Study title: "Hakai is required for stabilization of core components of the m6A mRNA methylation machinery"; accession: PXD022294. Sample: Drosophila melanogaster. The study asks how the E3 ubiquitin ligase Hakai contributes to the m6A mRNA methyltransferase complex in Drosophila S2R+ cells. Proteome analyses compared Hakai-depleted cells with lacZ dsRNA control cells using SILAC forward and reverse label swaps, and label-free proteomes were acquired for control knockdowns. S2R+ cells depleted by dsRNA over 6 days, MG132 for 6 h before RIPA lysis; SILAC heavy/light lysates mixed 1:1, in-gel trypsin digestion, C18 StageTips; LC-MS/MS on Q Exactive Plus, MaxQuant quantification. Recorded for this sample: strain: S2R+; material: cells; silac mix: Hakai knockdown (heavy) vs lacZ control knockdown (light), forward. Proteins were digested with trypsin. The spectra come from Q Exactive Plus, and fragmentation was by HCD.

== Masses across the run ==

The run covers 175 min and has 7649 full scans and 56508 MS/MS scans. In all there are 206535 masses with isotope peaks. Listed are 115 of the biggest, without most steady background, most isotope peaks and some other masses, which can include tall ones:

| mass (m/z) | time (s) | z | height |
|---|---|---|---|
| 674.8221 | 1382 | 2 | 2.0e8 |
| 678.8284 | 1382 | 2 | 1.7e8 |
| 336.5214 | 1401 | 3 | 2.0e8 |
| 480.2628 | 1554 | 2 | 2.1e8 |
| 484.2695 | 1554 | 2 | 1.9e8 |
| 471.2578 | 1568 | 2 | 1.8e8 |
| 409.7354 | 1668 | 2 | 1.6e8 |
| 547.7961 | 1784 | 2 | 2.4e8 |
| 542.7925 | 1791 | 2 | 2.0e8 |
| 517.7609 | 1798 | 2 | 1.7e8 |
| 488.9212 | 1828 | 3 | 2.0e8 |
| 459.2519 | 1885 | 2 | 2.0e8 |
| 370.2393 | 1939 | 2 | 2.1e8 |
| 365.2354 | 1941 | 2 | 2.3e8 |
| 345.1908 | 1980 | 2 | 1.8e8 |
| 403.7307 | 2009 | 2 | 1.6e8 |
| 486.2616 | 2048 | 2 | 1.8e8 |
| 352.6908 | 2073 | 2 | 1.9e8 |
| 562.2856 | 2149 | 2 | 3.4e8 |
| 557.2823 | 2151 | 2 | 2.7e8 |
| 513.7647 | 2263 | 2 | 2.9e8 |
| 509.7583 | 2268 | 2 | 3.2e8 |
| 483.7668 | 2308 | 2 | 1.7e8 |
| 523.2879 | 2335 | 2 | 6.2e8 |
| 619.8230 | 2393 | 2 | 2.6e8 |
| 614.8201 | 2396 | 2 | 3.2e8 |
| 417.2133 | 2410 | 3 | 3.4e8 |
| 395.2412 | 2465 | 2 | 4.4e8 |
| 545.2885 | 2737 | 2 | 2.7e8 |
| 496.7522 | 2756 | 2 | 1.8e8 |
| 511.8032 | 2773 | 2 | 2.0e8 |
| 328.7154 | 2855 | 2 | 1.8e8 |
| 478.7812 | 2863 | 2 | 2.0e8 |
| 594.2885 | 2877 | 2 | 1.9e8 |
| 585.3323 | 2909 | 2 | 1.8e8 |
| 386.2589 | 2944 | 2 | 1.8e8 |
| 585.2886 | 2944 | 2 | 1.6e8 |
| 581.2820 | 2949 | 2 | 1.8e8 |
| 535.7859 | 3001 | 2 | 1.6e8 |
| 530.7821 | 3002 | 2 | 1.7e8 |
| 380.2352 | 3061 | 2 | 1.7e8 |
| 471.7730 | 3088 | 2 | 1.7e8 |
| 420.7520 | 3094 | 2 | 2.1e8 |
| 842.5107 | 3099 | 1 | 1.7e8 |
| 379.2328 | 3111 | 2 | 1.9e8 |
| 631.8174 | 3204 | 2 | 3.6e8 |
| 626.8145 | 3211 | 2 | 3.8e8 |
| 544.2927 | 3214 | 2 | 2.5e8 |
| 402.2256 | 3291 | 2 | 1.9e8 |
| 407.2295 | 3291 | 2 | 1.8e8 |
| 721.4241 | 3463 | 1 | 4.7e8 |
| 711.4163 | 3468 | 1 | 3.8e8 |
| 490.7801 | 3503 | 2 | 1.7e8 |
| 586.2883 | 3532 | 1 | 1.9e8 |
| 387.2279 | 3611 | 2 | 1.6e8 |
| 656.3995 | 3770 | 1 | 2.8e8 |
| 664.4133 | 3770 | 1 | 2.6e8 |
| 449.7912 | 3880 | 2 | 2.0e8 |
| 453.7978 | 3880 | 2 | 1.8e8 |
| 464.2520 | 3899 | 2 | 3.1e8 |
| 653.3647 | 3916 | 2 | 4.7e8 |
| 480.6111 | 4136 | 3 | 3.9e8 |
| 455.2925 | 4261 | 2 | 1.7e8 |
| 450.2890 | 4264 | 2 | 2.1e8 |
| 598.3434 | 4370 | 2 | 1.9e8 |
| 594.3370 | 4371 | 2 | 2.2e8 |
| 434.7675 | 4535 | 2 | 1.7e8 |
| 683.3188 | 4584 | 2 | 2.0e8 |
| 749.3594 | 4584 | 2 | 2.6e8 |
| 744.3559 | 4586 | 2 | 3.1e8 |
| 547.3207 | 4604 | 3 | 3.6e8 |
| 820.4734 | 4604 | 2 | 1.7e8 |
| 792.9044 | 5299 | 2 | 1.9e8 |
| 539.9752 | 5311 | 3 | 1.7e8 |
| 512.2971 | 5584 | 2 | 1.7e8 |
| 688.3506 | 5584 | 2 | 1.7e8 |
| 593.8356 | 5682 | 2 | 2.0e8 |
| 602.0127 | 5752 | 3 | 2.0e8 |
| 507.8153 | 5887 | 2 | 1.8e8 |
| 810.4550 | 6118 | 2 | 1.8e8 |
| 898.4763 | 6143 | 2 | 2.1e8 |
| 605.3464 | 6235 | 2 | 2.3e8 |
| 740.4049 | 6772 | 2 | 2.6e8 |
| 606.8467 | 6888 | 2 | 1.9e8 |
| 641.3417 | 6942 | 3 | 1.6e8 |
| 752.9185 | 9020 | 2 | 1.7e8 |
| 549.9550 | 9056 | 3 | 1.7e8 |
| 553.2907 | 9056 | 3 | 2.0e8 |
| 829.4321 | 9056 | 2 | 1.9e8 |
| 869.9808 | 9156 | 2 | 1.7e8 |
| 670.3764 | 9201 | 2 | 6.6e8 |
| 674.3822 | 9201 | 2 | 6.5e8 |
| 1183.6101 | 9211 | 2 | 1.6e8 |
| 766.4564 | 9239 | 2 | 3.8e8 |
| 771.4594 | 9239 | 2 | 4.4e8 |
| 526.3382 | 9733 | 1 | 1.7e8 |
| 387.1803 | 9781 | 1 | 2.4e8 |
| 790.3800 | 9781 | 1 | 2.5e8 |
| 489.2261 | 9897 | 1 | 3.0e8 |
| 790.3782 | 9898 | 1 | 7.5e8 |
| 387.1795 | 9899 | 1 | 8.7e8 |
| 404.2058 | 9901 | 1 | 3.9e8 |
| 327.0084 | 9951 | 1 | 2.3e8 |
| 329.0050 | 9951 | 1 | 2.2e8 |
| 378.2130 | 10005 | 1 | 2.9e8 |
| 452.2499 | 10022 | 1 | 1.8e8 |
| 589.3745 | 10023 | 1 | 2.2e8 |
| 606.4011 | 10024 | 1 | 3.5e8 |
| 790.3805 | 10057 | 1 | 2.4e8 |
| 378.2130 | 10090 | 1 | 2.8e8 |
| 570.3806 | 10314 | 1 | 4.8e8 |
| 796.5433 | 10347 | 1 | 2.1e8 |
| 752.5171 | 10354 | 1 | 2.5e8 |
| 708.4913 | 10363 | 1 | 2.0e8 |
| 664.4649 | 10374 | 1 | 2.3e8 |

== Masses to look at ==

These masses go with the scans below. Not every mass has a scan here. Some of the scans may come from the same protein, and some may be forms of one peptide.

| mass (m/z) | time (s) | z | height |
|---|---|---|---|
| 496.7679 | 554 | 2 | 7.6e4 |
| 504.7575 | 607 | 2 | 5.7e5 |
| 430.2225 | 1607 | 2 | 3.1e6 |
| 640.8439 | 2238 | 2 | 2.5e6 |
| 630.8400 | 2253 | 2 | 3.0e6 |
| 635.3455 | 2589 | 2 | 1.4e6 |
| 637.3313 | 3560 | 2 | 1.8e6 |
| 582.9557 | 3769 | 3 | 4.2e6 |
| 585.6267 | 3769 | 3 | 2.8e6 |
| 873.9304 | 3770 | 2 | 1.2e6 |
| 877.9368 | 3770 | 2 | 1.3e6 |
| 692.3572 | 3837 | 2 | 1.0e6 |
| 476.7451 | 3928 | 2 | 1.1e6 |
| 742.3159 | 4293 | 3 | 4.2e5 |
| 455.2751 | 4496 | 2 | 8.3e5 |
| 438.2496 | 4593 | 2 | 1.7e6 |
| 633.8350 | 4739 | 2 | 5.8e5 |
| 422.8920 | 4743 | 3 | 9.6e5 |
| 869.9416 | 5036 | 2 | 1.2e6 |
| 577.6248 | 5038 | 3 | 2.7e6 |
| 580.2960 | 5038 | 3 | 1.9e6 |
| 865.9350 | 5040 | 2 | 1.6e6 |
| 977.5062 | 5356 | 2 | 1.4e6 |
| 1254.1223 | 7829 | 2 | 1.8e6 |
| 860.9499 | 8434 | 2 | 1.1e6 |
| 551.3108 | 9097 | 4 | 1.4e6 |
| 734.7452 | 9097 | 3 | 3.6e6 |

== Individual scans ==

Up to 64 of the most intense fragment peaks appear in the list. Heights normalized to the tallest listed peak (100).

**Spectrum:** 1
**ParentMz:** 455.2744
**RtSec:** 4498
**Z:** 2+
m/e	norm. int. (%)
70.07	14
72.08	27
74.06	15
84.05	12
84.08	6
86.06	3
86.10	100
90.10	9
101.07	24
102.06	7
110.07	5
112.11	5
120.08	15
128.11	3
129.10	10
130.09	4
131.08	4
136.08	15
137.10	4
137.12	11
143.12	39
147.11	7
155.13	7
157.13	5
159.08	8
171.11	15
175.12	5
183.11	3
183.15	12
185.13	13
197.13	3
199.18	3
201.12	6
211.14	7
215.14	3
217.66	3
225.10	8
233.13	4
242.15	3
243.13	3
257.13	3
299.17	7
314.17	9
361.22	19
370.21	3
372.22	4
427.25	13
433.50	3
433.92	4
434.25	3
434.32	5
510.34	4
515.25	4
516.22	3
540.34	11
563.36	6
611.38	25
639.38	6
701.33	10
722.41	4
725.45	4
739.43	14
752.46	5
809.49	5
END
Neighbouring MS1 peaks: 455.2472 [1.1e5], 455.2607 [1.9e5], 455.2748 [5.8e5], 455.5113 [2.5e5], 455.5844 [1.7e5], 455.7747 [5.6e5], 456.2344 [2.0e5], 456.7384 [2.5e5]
Peaks accounted for: 84.05 imm. E-H2O; 86.10 imm. L/I; 101.07 imm. Q; 102.06 imm. E; 143.12 a2; 171.11 b2; 185.13 y1; 215.14 int. IE-CO; 242.15 int. LQ; 243.13 int. IE; 299.17 b3; 314.17 y2; 361.22 y6-H2O++; 370.21 b4; 427.25 y3; 540.34 y4; 611.38 y5; 722.41 y6-NH3; 739.43 y6
Candidate sequences: {"GLQALIER[Label:13C(6)15N(4)]": 0.99}
From: LD06050p (Dmel\CG5026, Q8SZY7)

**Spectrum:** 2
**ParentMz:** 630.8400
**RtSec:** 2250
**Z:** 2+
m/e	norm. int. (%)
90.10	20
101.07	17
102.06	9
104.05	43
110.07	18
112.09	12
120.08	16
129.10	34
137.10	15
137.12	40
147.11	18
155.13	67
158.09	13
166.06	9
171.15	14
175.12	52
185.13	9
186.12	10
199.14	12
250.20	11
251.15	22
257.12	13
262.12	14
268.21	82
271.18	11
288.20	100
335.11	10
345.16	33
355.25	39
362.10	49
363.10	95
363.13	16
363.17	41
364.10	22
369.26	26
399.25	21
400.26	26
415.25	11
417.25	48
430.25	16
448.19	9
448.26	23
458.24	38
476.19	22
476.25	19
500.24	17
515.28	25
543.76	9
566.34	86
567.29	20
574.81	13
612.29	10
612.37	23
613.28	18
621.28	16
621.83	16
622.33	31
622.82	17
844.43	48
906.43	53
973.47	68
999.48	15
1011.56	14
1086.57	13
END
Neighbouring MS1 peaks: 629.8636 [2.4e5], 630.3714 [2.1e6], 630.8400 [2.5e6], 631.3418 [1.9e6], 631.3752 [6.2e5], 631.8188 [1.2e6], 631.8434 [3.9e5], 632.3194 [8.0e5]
Peaks accounted for: 102.06 imm. E; 112.09 imm. R-NH3; 158.09 y1-NH3; 171.15 a2; 175.12 y1; 199.14 b2; 271.18 y2-NH3; 288.20 y2; 355.25 b3; 417.25 y3; 621.83 precursor-H2O++; 622.33 precursor-NH3++; 844.43 b7; 906.43 y7; 973.47 b8; 1086.57 b9
Candidate sequences: {"VVRPYNDELR": 0.75, "none of these": 0.25}
From: RNA-splicing ligase RtcB homolog (RtcB, Q9VIW7), if the peptide is right

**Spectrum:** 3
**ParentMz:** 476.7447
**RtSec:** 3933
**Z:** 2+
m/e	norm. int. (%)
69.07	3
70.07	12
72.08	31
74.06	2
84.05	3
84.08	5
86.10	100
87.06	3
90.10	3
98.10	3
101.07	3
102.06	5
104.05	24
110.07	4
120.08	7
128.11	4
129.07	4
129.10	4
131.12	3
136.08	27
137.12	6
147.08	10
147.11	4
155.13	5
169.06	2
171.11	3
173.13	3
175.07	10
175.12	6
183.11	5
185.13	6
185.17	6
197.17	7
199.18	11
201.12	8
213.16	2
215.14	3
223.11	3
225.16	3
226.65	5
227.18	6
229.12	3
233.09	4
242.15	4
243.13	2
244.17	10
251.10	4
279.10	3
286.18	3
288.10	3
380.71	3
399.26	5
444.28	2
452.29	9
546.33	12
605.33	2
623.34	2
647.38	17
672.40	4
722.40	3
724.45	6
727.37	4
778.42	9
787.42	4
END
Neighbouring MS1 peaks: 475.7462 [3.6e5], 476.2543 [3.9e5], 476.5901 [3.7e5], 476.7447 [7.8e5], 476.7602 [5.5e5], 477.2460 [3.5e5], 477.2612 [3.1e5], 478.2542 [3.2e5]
Peaks accounted for: 74.06 imm. T; 86.10 imm. L/I; 104.05 imm. M; 120.08 imm. F; 147.08 a2; 175.07 b2; 185.13 y1; 215.14 int. LT; 233.09 int. MT; 286.18 y2; 288.10 b3-H2O; 380.71 y6-H2O++; 399.26 y3; 546.33 y4; 647.38 y5; 778.42 y6
Candidate sequences: {"SSMTFLTR[Label:13C(6)15N(4)]": 0.99}
From: RNA-splicing ligase RtcB homolog (RtcB, Q9VIW7)

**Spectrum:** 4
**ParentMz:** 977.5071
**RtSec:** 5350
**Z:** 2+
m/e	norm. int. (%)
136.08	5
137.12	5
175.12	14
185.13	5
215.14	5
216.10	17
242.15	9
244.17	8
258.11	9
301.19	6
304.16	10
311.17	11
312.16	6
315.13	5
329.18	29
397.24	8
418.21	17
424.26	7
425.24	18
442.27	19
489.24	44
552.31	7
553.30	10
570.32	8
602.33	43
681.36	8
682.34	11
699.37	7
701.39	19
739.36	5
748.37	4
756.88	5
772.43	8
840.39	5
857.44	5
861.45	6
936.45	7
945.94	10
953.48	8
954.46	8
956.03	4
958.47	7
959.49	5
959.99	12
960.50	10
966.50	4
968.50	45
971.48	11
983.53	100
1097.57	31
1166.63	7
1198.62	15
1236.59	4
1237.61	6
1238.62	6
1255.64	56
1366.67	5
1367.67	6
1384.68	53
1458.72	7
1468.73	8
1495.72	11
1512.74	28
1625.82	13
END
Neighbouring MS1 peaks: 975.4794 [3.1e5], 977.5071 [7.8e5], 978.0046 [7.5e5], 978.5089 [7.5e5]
Peaks accounted for: 175.12 y1; 185.13 int. IA; 216.10 b2; 242.15 int. LQ; 258.11 int. QE; 301.19 a3; 304.16 y2; 311.17 b3-H2O; 312.16 b3-NH3; 315.13 int. QEG; 329.18 b3; 418.21 y3; 424.26 b4-H2O; 425.24 b4-NH3; 442.27 b4; 489.24 y4; 552.31 b5-H2O; 553.30 b5-NH3; 570.32 b5; 602.33 y5; 681.36 b6-H2O; 682.34 b6-NH3; 699.37 b6; 701.39 y6; 739.36 b7-NH3; 756.88 y14++; 772.43 y7; 857.44 b8; 861.45 y16-NH3++; 953.48 b9-H2O; 966.50 y9-NH3; 968.50 precursor-H2O++; 971.48 b9; 983.53 y9; 1097.57 y10; 1198.62 y11; 1236.59 b12-NH3; 1238.62 y12-NH3; 1255.64 y12; 1366.67 y13-H2O; 1367.67 y13-H2O iso1; 1384.68 y13; 1495.72 y14-NH3; 1512.74 y14; 1625.82 y15
Candidate sequences: {"QSLLQEGTNPNAVIANER": 0.99}
From: Rlb1 (Rlb1, Q27411)

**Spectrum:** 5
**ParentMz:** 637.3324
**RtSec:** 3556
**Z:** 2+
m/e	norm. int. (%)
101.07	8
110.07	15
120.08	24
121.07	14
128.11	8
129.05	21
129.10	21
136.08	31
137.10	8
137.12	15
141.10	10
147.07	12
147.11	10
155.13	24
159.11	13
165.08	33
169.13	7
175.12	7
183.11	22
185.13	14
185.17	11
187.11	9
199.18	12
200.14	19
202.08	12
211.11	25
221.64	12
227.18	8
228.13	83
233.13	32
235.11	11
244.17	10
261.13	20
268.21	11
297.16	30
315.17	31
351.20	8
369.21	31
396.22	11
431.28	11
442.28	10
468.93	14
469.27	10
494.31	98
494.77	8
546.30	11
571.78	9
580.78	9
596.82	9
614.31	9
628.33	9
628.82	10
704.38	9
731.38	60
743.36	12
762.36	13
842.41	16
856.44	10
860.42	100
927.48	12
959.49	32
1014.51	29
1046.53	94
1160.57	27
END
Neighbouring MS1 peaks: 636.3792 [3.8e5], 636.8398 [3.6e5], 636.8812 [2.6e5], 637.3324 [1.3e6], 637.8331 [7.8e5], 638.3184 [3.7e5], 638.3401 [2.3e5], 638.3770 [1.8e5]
Peaks accounted for: 101.07 imm. Q; 136.08 imm. Y; 137.12 y1-H2O; 155.13 y1; 159.11 int. SV-CO; 187.11 int. SV; 200.14 a2; 202.08 int. NS; 211.11 b2-NH3; 228.13 b2; 268.21 y2; 297.16 b3-H2O; 315.17 b3; 396.22 b4-H2O; 431.28 y3; 546.30 y4; 571.78 y10-H2O++; 580.78 y10++; 628.33 precursor-H2O++; 628.82 precursor-NH3++; 731.38 y6; 842.41 y7-H2O; 860.42 y7; 959.49 y8; 1046.53 y9; 1160.57 y10
Candidate sequences: {"INSVEGQDYLK[Label:13C(6)15N(2)]": 0.99}
From: RNA-splicing ligase RtcB homolog (RtcB, Q9VIW7)

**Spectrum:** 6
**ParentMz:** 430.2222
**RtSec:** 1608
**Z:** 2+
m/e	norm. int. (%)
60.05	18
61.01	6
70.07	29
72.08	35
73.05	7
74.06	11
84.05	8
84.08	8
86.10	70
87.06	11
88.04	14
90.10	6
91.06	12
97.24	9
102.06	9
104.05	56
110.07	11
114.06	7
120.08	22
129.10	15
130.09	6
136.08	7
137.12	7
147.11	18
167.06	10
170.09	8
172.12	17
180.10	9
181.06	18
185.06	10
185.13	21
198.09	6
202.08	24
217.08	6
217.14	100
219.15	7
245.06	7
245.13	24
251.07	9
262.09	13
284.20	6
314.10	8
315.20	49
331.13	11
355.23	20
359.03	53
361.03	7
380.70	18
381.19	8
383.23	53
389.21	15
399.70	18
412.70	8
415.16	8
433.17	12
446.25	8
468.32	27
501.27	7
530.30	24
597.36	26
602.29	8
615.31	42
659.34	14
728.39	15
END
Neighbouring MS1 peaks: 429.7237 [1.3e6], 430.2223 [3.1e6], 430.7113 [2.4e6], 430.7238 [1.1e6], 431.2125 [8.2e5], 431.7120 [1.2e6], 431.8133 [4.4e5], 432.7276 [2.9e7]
Peaks accounted for: 70.07 imm. P; 84.08 imm. K-NH3; 86.10 imm. L/I; 87.06 imm. N; 88.04 imm. D; 104.05 imm. M; 129.10 y1-H2O; 130.09 y1-NH3; 147.11 y1; 217.14 a2; 245.13 b2; 315.20 y3; 501.27 y5; 615.31 y6; 728.39 y7
Candidate sequences: {"MLNADPAK": 0.85, "none of these": 0.15}
From: RNA-splicing ligase RtcB homolog (RtcB, Q9VIW7)

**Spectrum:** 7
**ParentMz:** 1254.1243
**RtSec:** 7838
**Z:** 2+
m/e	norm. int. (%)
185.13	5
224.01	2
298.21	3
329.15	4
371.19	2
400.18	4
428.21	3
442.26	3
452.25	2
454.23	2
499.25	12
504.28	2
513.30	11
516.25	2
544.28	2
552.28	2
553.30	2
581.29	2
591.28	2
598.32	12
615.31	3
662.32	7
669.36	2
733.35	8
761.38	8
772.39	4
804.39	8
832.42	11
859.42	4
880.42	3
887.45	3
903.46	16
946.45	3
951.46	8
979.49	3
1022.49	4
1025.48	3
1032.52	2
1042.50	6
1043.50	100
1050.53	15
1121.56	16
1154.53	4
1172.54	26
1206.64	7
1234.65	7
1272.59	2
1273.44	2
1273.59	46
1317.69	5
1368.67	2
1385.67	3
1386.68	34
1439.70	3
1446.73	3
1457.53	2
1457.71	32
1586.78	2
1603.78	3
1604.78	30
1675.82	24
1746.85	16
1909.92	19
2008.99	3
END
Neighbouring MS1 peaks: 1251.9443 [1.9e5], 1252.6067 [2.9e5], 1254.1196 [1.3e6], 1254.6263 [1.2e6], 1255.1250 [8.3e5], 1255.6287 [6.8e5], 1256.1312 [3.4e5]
Peaks accounted for: no assignments
Candidate sequences: no reliable match

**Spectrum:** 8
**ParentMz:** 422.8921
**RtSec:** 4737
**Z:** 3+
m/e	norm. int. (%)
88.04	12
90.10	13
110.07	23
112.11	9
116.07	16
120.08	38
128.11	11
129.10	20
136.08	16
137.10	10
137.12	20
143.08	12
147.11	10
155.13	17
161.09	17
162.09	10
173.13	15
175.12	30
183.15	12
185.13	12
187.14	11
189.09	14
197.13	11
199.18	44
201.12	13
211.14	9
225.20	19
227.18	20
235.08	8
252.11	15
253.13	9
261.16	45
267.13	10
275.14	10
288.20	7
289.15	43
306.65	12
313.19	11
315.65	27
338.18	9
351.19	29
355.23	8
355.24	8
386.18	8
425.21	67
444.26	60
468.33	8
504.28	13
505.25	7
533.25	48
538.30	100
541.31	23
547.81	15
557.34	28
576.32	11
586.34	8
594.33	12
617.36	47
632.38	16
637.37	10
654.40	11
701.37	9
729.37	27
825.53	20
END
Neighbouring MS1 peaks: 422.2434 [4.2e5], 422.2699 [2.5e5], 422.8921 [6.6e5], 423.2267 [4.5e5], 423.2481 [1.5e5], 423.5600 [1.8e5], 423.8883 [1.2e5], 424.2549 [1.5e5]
Peaks accounted for: 88.04 a1; 120.08 imm. F; 136.08 imm. Y; 175.12 y1; 267.13 b5++; 306.65 b6-H2O++; 315.65 b6++; 338.18 y2; 386.18 b4; 425.21 y3; 505.25 a5; 533.25 b5; 538.30 y4; 547.81 y9++; 576.32 y10++; 637.37 y5; 701.37 a7; 729.37 b7
Candidate sequences: {"DGGRFPVLSYR": 0.99}
From: LD06050p (Dmel\CG5026, Q8SZY7)

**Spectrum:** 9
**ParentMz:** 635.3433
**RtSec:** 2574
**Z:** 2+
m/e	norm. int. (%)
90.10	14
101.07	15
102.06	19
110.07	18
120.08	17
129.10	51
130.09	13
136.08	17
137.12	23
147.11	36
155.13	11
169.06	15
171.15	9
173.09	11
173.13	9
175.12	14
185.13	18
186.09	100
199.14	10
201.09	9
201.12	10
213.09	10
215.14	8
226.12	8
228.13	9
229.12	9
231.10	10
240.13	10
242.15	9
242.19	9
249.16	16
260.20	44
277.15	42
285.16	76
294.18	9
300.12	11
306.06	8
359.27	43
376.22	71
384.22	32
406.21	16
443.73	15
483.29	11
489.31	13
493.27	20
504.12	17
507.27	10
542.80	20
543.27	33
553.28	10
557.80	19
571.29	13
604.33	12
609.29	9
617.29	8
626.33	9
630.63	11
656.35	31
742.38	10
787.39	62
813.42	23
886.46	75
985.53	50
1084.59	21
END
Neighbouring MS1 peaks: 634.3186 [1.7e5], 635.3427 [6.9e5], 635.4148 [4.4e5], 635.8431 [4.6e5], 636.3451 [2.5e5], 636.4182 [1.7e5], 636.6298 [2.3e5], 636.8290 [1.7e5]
Peaks accounted for: 101.07 imm. Q; 110.07 imm. H; 169.06 b2-NH3; 171.15 int. VV-CO; 175.12 y1; 186.09 b2; 199.14 int. VV; 228.13 int. QV; 285.16 b3; 384.22 b4; 406.21 y4; 443.73 y8++; 483.29 b5; 493.27 y9++; 542.80 y10++; 543.27 y5; 626.33 precursor-H2O++; 656.35 y6; 787.39 y7; 886.46 y8; 985.53 y9; 1084.59 y10
Candidate sequences: {"GQVVVMIHSGSR": 0.99}
From: RNA-splicing ligase RtcB homolog (RtcB, Q9VIW7)

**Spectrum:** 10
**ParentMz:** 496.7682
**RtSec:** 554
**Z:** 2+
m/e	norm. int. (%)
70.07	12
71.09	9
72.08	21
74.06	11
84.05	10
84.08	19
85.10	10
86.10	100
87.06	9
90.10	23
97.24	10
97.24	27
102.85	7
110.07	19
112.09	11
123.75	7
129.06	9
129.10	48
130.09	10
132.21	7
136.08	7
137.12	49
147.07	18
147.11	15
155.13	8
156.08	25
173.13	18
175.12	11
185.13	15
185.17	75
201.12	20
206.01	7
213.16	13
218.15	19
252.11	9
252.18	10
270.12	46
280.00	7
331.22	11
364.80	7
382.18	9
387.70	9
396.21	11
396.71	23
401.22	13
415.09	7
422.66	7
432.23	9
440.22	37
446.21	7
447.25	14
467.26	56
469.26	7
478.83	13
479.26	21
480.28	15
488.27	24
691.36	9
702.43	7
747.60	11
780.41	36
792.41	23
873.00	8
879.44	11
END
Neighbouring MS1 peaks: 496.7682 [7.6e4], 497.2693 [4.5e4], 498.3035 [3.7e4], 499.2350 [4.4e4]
Peaks accounted for: 74.06 imm. T; 84.05 imm. E-H2O; 84.08 imm. K-NH3; 86.10 imm. L/I; 129.10 y1-H2O; 130.09 y1-NH3; 147.11 y1; 173.13 a2; 201.12 b2; 218.15 y2; 387.70 y7-H2O++; 396.71 y7++; 440.22 y8++; 691.36 y6; 792.41 y7; 879.44 y8
Candidate sequences: {"LSTTDKEAK": 0.70, "none of these": 0.30}
From: Rlb1 (Rlb1, Q27411), if the peptide is right

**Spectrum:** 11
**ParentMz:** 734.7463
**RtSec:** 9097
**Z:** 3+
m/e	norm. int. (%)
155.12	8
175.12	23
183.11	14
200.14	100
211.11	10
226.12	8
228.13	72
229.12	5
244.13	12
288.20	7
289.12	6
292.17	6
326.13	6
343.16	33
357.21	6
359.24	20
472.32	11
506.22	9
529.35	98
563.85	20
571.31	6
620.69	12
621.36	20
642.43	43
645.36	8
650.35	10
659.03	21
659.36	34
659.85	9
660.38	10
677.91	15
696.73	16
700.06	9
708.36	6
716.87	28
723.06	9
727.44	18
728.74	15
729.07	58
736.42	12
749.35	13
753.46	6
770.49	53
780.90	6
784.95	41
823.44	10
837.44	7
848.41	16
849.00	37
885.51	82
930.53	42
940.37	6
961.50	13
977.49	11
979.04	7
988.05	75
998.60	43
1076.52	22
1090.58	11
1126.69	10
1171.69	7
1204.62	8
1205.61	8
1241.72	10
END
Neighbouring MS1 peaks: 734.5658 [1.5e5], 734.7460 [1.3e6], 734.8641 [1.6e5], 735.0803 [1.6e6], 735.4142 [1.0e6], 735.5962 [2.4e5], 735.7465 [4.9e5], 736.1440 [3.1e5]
Peaks accounted for: 175.12 y1; 200.14 a2; 211.11 b2-NH3; 228.13 b2; 229.12 int. LD; 244.13 int. KD; 288.20 y2; 292.17 int. YK; 326.13 b3-NH3; 343.16 b3; 357.21 int. LDK; 359.24 y3; 472.32 y4; 506.22 b4; 529.35 y5; 563.85 y10++; 620.69 y16+++; 621.36 y11++; 642.43 y6; 650.35 b11-H2O++; 659.03 y17+++; 659.36 y17+++ iso1; 677.91 y12++; 696.73 y18+++; 708.36 b12-NH3++; 716.87 b12++; 727.44 y13++; 728.74 precursor-H2O+++; 729.07 precursor-NH3+++; 749.35 b6; 753.46 y7-NH3; 770.49 y7; 780.90 b13++; 784.95 y14++; 837.44 b14++; 848.41 b7; 849.00 y15++; 885.51 y8; 930.53 y16++; 961.50 b8; 979.04 y17-H2O++; 988.05 y17++; 998.60 y9; 1076.52 b9; 1126.69 y10; 1204.62 b10; 1241.72 y11
Candidate sequences: {"NLDYKDVLDKLDQLGIAIR": 0.99}
From: RNA-splicing ligase RtcB homolog (RtcB, Q9VIW7)

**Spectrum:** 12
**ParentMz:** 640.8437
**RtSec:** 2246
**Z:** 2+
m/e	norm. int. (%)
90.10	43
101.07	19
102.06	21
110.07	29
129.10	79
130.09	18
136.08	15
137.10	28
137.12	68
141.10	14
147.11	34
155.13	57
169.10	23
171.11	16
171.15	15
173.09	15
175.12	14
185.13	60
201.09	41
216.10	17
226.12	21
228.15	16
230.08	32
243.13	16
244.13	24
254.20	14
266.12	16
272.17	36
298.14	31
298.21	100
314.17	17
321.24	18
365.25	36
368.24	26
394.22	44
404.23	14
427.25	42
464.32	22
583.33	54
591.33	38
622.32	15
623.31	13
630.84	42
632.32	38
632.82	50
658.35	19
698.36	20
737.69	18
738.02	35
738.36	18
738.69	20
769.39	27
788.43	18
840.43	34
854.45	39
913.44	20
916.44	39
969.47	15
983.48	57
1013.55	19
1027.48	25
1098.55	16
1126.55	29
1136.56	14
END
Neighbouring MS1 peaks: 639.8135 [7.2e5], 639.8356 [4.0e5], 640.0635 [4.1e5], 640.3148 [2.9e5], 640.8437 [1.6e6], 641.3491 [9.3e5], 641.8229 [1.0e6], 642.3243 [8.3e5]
Peaks accounted for: no assignments
Candidate sequences: unassigned

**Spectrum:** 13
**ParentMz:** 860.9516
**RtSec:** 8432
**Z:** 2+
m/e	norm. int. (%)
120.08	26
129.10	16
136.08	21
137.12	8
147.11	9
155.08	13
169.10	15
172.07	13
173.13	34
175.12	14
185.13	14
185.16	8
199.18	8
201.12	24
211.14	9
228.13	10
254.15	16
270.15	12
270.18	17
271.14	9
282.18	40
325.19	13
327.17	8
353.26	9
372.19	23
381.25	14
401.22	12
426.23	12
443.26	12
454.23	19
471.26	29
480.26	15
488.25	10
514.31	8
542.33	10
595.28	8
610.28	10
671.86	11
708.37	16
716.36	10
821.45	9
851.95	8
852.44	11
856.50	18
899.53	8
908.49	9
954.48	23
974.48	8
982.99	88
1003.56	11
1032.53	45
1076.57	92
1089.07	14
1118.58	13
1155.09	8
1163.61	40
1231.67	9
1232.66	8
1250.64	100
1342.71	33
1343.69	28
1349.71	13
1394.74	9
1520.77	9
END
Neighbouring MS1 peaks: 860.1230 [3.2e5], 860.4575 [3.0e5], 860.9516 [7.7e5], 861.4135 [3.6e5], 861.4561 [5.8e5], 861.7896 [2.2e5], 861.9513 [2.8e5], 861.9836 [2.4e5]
Peaks accounted for: 120.08 imm. F; 169.10 int. PA; 172.07 int. GN; 173.13 a2; 175.12 y1; 201.12 b2; 271.14 int. GNV; 372.19 b4; 443.26 a5; 454.23 b5-NH3; 471.26 b5; 480.26 y4; 595.28 y5; 708.37 y6; 821.45 y7; 851.95 precursor-H2O++; 852.44 precursor-NH3++; 908.49 y8; 1076.57 y10; 1163.61 y11; 1250.64 y12; 1349.71 y13; 1520.77 y15
Candidate sequences: {"SIGNVSSPASILDSFAR": 0.99}
From: LD06050p (Dmel\CG5026, Q8SZY7)

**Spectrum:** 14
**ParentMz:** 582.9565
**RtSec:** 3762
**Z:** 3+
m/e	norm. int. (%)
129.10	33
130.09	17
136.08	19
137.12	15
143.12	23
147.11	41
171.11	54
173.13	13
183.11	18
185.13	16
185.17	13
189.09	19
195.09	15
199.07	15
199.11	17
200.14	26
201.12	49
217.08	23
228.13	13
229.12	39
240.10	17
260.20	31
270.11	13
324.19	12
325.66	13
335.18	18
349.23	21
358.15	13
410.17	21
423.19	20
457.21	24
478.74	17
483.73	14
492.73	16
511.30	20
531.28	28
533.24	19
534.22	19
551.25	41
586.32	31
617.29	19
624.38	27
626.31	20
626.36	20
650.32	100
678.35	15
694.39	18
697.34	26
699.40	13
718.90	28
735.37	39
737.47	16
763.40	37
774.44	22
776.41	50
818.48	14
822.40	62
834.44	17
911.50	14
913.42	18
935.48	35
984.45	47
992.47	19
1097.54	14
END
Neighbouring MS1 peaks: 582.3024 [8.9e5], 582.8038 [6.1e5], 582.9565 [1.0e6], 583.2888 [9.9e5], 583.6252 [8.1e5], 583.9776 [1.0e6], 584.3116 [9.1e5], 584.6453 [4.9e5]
Peaks accounted for: 129.10 y1-H2O; 130.09 y1-NH3; 147.11 y1; 325.66 y5++; 423.19 y3; 457.21 b9++; 483.73 b10-H2O++; 492.73 b10++; 533.24 y4-H2O; 534.22 y4-NH3; 551.25 y4; 586.32 y5-CH4SO; 626.31 b6; 650.32 y5; 697.34 b7; 699.40 y6-CH4SO; 763.40 y6; 834.44 y7; 913.42 b9; 984.45 b10; 1097.54 b11
Candidate sequences: {"GFGHQVATDALVQM[Oxidation]EK": 0.99}
From: RNA-splicing ligase RtcB homolog (RtcB, Q9VIW7)

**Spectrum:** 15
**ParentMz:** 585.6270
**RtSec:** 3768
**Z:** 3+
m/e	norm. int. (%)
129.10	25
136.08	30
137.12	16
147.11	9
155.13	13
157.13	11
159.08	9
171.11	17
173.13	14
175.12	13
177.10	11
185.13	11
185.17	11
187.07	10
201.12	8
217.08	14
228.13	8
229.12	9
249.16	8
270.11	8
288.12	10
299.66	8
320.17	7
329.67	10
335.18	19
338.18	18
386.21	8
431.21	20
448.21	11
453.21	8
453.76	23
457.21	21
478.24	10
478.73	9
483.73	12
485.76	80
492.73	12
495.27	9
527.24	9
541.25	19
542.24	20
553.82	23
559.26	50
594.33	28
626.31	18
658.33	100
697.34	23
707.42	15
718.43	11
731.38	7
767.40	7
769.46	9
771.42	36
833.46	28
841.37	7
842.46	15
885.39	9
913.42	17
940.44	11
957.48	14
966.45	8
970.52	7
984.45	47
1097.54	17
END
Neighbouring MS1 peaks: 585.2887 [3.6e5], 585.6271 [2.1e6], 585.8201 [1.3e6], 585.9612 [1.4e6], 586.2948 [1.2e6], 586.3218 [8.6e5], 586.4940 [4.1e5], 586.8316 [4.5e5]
Relative to scan 14, this peptide measures about 8.01 Da heavier. Shared peaks include that scan's b6, b7, b9, b9++, b10, b10++ and b11. Shifted by that mass, divided by the ion's charge: scan 14's y1 to 155.13, y3 to 431.21, y4 to 559.26, y5 to 658.33, y5++ to 329.67.
Peaks accounted for: 137.12 y1-H2O; 155.13 y1; 157.13 int. AL-CO; 159.08 int. DA-CO; 171.11 int. VA; 177.10 a2; 185.13 int. AL; 187.07 int. DA; 217.08 int. TD; 228.13 int. QV; 270.11 int. ATD-H2O; 288.12 int. ATD; 329.67 y5++; 386.21 y6++; 431.21 y3; 448.21 b9-H2O++; 457.21 b9++; 483.73 b10-H2O++; 492.73 b10++; 495.27 y4-CH4SO; 527.24 b5; 541.25 y4-H2O; 542.24 y4-NH3; 559.26 y4; 594.33 y5-CH4SO; 626.31 b6; 658.33 y5; 697.34 b7; 707.42 y6-CH4SO; 771.42 y6; 842.46 y7; 913.42 b9; 957.48 y8; 966.45 b10-H2O; 984.45 b10; 1097.54 b11
Candidate sequences: {"GFGHQVATDALVQM[Oxidation]EK[Label:13C(6)15N(2)]": 0.99}
From: RNA-splicing ligase RtcB homolog (RtcB, Q9VIW7)

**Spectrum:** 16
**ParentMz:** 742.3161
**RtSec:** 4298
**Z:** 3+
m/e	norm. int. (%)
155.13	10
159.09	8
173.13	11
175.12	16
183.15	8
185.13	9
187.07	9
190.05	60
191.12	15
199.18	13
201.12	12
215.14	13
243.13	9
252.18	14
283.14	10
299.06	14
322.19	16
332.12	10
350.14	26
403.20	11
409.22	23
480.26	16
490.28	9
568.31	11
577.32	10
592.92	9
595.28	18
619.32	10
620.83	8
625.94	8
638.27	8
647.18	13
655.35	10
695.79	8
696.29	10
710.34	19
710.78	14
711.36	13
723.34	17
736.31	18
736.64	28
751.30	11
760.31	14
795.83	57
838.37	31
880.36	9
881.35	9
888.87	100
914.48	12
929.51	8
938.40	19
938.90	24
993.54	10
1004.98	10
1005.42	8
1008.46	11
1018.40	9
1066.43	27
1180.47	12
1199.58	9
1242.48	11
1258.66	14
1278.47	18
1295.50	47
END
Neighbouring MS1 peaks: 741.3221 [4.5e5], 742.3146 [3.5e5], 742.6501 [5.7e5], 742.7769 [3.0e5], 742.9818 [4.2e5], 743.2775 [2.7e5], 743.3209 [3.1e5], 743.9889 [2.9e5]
Peaks accounted for: 159.09 imm. W; 175.12 y1; 187.07 b2; 332.12 b3-H2O; 350.14 b3; 625.94 y14+++; 638.27 y9++; 695.79 y10++; 696.29 y10++ iso1; 736.31 precursor-H2O+++; 736.64 precursor-NH3+++; 751.30 y11-H2O++; 760.31 y11++; 795.83 y12++; 880.36 y13-NH3++; 881.35 y6; 888.87 y13++; 938.40 y14++; 938.90 y14++ iso1; 1018.40 y7
Candidate sequences: {"EGYVWAEDKEHC[Nethylmaleimide]EEYGR": 0.99}
From: RNA-splicing ligase RtcB homolog (RtcB, Q9VIW7)

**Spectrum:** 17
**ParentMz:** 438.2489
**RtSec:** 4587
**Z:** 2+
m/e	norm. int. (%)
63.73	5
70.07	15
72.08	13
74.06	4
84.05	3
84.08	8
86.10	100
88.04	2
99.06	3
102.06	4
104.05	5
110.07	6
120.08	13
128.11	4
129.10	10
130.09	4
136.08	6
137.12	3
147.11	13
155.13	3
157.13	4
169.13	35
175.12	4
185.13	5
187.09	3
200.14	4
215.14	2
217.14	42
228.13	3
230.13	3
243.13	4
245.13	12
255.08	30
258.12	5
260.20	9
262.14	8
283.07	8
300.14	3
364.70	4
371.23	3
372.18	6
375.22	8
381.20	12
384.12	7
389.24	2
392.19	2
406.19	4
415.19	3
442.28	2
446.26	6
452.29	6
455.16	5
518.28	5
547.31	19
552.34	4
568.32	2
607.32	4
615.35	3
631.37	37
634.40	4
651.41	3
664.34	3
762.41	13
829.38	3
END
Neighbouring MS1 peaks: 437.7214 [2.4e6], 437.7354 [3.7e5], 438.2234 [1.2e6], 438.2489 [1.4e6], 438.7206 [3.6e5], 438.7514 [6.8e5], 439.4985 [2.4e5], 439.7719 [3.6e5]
Peaks accounted for: 84.05 imm. E-H2O; 84.08 imm. K-NH3; 86.10 imm. L/I; 102.06 imm. E; 104.05 imm. M; 129.10 y1-H2O; 130.09 y1-NH3; 147.11 y1; 215.14 int. LE-CO; 217.14 a2; 243.13 int. LE; 245.13 b2; 260.20 y2; 371.23 y3-H2O; 372.18 int. LEE; 389.24 y3; 518.28 y4; 631.37 y5; 762.41 y6
Candidate sequences: {"LMLEELK": 0.99}
From: RNA-splicing ligase RtcB homolog (RtcB, Q9VIW7)

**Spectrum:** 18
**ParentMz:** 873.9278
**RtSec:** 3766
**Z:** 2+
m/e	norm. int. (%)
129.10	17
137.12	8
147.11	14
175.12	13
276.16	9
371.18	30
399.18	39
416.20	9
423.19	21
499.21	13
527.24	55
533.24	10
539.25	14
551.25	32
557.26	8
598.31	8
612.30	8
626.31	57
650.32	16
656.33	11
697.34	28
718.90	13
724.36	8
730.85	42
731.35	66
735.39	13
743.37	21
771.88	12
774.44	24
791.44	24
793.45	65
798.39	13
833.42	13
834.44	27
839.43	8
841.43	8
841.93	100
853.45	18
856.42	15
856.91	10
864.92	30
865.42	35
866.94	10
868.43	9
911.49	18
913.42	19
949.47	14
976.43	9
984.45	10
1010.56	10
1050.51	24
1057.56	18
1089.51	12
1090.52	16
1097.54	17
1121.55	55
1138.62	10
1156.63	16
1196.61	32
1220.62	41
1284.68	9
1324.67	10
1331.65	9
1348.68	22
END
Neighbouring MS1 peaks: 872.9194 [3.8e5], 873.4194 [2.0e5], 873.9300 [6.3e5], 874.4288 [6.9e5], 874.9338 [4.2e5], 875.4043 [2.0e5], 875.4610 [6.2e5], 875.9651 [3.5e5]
Same neutral mass as scan 14, in a different charge state and at about the same time. Shared peaks include scan 14's b9, b10, b11, y1, y3, y4, y5 and y7.
Peaks accounted for: 129.10 y1-H2O; 147.11 y1; 276.16 y2; 371.18 a4; 399.18 b4; 423.19 y3; 527.24 b5; 533.24 y4-H2O; 551.25 y4; 598.31 a6; 626.31 b6; 650.32 y5; 697.34 b7; 743.37 y13++; 771.88 y14++; 798.39 b8; 834.44 y7; 841.93 precursor-CH4SO++; 864.92 precursor-H2O++; 865.42 precursor-NH3++; 913.42 b9; 949.47 y8; 984.45 b10; 1050.51 y9; 1057.56 y10-CH4SO; 1097.54 b11; 1121.55 y10; 1156.63 y11-CH4SO; 1196.61 b12; 1220.62 y11; 1284.68 y12-CH4SO; 1324.67 b13; 1331.65 y12-NH3; 1348.68 y12
Candidate sequences: {"GFGHQVATDALVQM[Oxidation]EK": 0.99}
From: RNA-splicing ligase RtcB homolog (RtcB, Q9VIW7)

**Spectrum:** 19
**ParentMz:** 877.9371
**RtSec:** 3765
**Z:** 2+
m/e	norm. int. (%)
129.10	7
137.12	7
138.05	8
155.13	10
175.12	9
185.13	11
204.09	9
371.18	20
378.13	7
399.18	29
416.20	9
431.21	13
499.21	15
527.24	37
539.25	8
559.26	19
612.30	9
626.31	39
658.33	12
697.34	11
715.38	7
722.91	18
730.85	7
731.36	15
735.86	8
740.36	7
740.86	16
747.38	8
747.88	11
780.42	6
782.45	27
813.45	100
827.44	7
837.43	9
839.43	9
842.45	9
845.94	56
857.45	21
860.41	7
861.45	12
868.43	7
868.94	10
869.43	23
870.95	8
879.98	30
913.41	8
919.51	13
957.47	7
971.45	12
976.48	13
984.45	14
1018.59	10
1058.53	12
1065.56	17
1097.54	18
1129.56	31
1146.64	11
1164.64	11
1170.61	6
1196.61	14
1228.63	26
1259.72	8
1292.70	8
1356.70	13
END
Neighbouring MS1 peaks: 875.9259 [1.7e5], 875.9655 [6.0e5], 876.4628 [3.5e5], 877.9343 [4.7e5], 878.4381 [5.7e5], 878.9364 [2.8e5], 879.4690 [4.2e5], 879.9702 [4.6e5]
Same neutral mass as scan 15, in a different charge state and at about the same time. Shared peaks include scan 15's b10, b11, y1, y3, y4, y5, y7 and y8.
Peaks accounted for: 137.12 y1-H2O; 155.13 y1; 371.18 a4; 399.18 b4; 431.21 y3; 527.24 b5; 559.26 y4; 626.31 b6; 658.33 y5; 697.34 b7; 715.38 y13-CH4SO++; 747.38 y13++; 747.88 y13++ iso1; 842.45 y7; 845.94 precursor-CH4SO++; 868.94 precursor-H2O++; 869.43 precursor-NH3++; 913.41 b9; 957.47 y8; 984.45 b10; 1058.53 y9; 1065.56 y10-CH4SO; 1097.54 b11; 1129.56 y10; 1164.64 y11-CH4SO; 1196.61 b12; 1228.63 y11; 1292.70 y12-CH4SO; 1356.70 y12
Candidate sequences: {"GFGHQVATDALVQM[Oxidation]EK[Label:13C(6)15N(2)]": 0.99}
From: RNA-splicing ligase RtcB homolog (RtcB, Q9VIW7)

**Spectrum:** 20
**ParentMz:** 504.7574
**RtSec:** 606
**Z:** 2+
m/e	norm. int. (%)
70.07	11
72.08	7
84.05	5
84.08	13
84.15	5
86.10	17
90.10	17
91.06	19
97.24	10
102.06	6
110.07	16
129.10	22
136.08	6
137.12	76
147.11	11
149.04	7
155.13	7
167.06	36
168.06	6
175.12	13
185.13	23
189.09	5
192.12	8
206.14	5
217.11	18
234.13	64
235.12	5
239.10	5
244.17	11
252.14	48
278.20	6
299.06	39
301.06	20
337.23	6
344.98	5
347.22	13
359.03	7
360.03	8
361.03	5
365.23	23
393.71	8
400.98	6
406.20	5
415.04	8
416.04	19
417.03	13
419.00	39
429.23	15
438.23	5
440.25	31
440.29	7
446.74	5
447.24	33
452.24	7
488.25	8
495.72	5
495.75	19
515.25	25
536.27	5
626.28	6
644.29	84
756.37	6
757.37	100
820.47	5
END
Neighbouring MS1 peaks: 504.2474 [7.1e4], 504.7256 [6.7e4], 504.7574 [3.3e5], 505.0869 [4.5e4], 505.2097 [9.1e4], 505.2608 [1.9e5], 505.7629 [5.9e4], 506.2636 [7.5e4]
Peaks accounted for: 84.05 imm. E-H2O; 86.10 imm. L/I; 102.06 imm. E; 185.13 y1; 234.13 b2-H2O; 235.12 b2-NH3; 252.14 b2; 337.23 a3; 347.22 b3-H2O; 365.23 b3; 447.24 y7++; 495.75 precursor-H2O++; 515.25 y4; 626.28 y5-H2O; 644.29 y5; 757.37 y6
Candidate sequences: {"DK[Label:13C(6)15N(2)]IETNDR[Label:13C(6)15N(4)]": 0.99}
From: RNA-splicing ligase RtcB homolog (RtcB, Q9VIW7)

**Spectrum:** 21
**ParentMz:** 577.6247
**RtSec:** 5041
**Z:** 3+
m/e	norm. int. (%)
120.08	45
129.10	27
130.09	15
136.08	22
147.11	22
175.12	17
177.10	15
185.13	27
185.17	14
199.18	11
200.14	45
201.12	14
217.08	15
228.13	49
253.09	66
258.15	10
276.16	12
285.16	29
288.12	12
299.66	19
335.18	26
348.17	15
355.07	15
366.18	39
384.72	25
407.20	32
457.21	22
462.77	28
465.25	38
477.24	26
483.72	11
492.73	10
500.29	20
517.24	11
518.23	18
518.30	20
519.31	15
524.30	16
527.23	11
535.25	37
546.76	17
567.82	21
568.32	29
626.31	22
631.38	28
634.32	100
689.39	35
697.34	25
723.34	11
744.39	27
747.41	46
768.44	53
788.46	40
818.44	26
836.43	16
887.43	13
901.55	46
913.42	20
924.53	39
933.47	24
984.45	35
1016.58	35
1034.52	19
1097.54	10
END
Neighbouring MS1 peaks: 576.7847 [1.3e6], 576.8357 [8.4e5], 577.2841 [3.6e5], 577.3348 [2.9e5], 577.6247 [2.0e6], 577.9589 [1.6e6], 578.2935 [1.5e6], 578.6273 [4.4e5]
Compared with scan 18, this peptide measures about 15.99 Da lighter. Shared peaks include scan 18's b5, b6, b7, b9, b10, b11, y1 and y2. Moved by the same mass: scan 18's y3 to 407.20, y4 to 535.25, y5 to 634.32, y7 to 818.44, y8 to 933.47.
Peaks accounted for: 120.08 imm. F; 129.10 y1-H2O; 130.09 y1-NH3; 147.11 y1; 177.10 a2; 258.15 y2-H2O; 276.16 y2; 288.12 int. ATD; 407.20 y3; 457.21 b9++; 483.72 b10-H2O++; 492.73 b10++; 517.24 y4-H2O; 518.23 y4-NH3; 527.23 b5; 535.25 y4; 626.31 b6; 634.32 y5; 697.34 b7; 747.41 y6; 818.44 y7; 913.42 b9; 933.47 y8; 984.45 b10; 1034.52 y9; 1097.54 b11
Candidate sequences: {"GFGHQVATDALVQMEK": 0.99}
From: RNA-splicing ligase RtcB homolog (RtcB, Q9VIW7)

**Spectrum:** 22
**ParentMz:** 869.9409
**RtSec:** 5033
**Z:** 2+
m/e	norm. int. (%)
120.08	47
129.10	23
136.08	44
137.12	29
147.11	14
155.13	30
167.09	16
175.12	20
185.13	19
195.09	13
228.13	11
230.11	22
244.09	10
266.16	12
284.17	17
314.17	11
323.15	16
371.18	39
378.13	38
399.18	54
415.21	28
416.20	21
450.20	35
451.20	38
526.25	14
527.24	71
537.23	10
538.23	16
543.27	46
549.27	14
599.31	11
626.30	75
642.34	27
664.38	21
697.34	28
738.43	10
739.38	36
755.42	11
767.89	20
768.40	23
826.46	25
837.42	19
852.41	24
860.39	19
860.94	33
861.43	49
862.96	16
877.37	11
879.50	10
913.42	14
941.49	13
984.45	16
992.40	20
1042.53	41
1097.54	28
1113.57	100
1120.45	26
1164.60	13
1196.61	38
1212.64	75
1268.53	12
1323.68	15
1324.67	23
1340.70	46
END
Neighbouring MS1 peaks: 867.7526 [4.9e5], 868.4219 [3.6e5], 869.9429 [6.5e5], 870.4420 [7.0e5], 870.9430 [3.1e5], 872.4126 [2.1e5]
Compared with scan 21, this peptide measures about 8.01 Da heavier. Recurring here: that scan's b5, b6, b7, b9, b10 and b11. Shifted by that mass: scan 21's y1 to 155.13, y2 to 284.17, y3 to 415.21, y4 to 543.27, y5 to 642.34.
Peaks accounted for: 120.08 imm. F; 137.12 y1-H2O; 155.13 y1; 167.09 int. GH-CO; 185.13 int. AL; 195.09 int. GH; 228.13 int. QV; 266.16 y2-H2O; 284.17 y2; 323.15 int. GHQ; 371.18 a4; 399.18 b4; 415.21 y3; 526.25 y4-NH3; 527.24 b5; 543.27 y4; 549.27 b11++; 626.30 b6; 642.34 y5; 697.34 b7; 739.38 y13++; 755.42 y6; 767.89 y14++; 768.40 y14++ iso1; 826.46 y7; 860.94 precursor-H2O++; 861.43 precursor-NH3++; 913.42 b9; 941.49 y8; 984.45 b10; 1042.53 y9; 1097.54 b11; 1113.57 y10; 1196.61 b12; 1212.64 y11; 1323.68 y12-NH3; 1324.67 b13; 1340.70 y12
Candidate sequences: {"GFGHQVATDALVQMEK[Label:13C(6)15N(2)]": 0.99}
From: RNA-splicing ligase RtcB homolog (RtcB, Q9VIW7)

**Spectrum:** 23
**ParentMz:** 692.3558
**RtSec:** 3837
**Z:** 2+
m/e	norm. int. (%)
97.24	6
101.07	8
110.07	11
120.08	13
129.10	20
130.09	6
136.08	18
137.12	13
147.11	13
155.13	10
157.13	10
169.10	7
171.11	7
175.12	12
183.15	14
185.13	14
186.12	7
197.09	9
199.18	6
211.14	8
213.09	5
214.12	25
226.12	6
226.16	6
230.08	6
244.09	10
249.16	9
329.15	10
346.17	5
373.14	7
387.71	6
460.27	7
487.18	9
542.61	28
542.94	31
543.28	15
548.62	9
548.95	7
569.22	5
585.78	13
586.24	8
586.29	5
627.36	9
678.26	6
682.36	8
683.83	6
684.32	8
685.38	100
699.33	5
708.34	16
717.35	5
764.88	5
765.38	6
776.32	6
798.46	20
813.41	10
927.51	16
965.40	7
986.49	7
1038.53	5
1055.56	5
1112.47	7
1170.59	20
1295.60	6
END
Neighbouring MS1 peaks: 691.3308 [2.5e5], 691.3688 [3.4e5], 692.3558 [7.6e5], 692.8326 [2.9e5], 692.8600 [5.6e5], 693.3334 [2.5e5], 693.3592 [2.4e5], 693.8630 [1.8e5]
Peaks accounted for: 101.07 imm. Q; 120.08 imm. F; 137.12 y1-H2O; 155.13 y1; 186.12 a2; 197.09 b2-NH3; 214.12 b2; 226.16 y2; 329.15 b3; 373.14 int. DQE; 460.27 y4; 487.18 int. NDQE; 569.22 b5-NH3; 586.24 b5; 685.38 y6; 699.33 b6; 798.46 y7; 927.51 y8; 1038.53 y9-NH3; 1055.56 y9; 1170.59 y10
Candidate sequences: {"VNDQEIPQSFAK[Label:13C(6)15N(2)]": 0.99}
From: Rlb1 (Rlb1, Q27411)

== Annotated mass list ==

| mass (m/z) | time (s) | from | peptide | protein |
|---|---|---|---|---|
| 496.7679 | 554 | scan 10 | LSTTDKEAK (uncertain) | Rlb1, if the peptide is right |
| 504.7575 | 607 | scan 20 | DK[Label:13C(6)15N(2)]IETNDR[Label:13C(6)15N(4)] | RtcB |
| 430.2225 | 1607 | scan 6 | MLNADPAK | RtcB |
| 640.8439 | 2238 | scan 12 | no label | - |
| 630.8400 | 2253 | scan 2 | VVRPYNDELR (uncertain) | RtcB, if the peptide is right |
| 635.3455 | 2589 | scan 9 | GQVVVMIHSGSR | RtcB |
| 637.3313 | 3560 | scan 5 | INSVEGQDYLK[Label:13C(6)15N(2)] | RtcB |
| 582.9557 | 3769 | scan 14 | GFGHQVATDALVQM[Oxidation]EK | RtcB |
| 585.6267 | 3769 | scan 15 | GFGHQVATDALVQM[Oxidation]EK[Label:13C(6)15N(2)] | RtcB |
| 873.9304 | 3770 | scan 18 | GFGHQVATDALVQM[Oxidation]EK | RtcB |
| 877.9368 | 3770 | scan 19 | GFGHQVATDALVQM[Oxidation]EK[Label:13C(6)15N(2)] | RtcB |
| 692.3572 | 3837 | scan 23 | VNDQEIPQSFAK[Label:13C(6)15N(2)] | Rlb1 |
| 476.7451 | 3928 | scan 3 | SSMTFLTR[Label:13C(6)15N(4)] | RtcB |
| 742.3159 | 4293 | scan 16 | EGYVWAEDKEHC[Nethylmaleimide]EEYGR | RtcB |
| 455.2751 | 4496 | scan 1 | GLQALIER[Label:13C(6)15N(4)] | LD06050p (Q8SZY7) |
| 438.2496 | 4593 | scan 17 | LMLEELK | RtcB |
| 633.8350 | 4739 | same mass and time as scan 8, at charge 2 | DGGRFPVLSYR | LD06050p (Q8SZY7) |
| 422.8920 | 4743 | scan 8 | DGGRFPVLSYR | LD06050p (Q8SZY7) |
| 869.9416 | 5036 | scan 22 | GFGHQVATDALVQMEK[Label:13C(6)15N(2)] | RtcB |
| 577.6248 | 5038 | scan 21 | GFGHQVATDALVQMEK | RtcB |
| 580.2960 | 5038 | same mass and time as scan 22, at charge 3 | GFGHQVATDALVQMEK[Label:13C(6)15N(2)] | RtcB |
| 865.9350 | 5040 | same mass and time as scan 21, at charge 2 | GFGHQVATDALVQMEK | RtcB |
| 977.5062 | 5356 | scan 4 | QSLLQEGTNPNAVIANER | Rlb1 |
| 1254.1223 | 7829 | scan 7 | no label | - |
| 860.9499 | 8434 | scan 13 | SIGNVSSPASILDSFAR | LD06050p (Q8SZY7) |
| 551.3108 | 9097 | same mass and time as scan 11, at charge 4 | NLDYKDVLDKLDQLGIAIR | RtcB |
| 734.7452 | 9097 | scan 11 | NLDYKDVLDKLDQLGIAIR | RtcB |

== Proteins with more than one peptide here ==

- Scans 1, 8 and 13: 3 peptides of LD06050p (Dmel\CG5026, Q8SZY7). These scans cover residues 252-262, 329-345 and 425-432 of its 620 residues.
- Scans 3, 5, 6, 9, 11, 14, 15, 16, 17, 18, 19, 20, 21 and 22: 9 peptides of RNA-splicing ligase RtcB homolog (RtcB, Q9VIW7). These scans cover residues 46-52, 183-207, 253-280, 285-292, 299-309, 323-330 and 443-461 of its 506 residues. Scan 2 may belong here too.
- Scans 4 and 23: 2 peptides of Rlb1 (Rlb1, Q27411). These scans cover residues 73-90 and 195-206 of its 463 residues. Scan 10 may belong here too.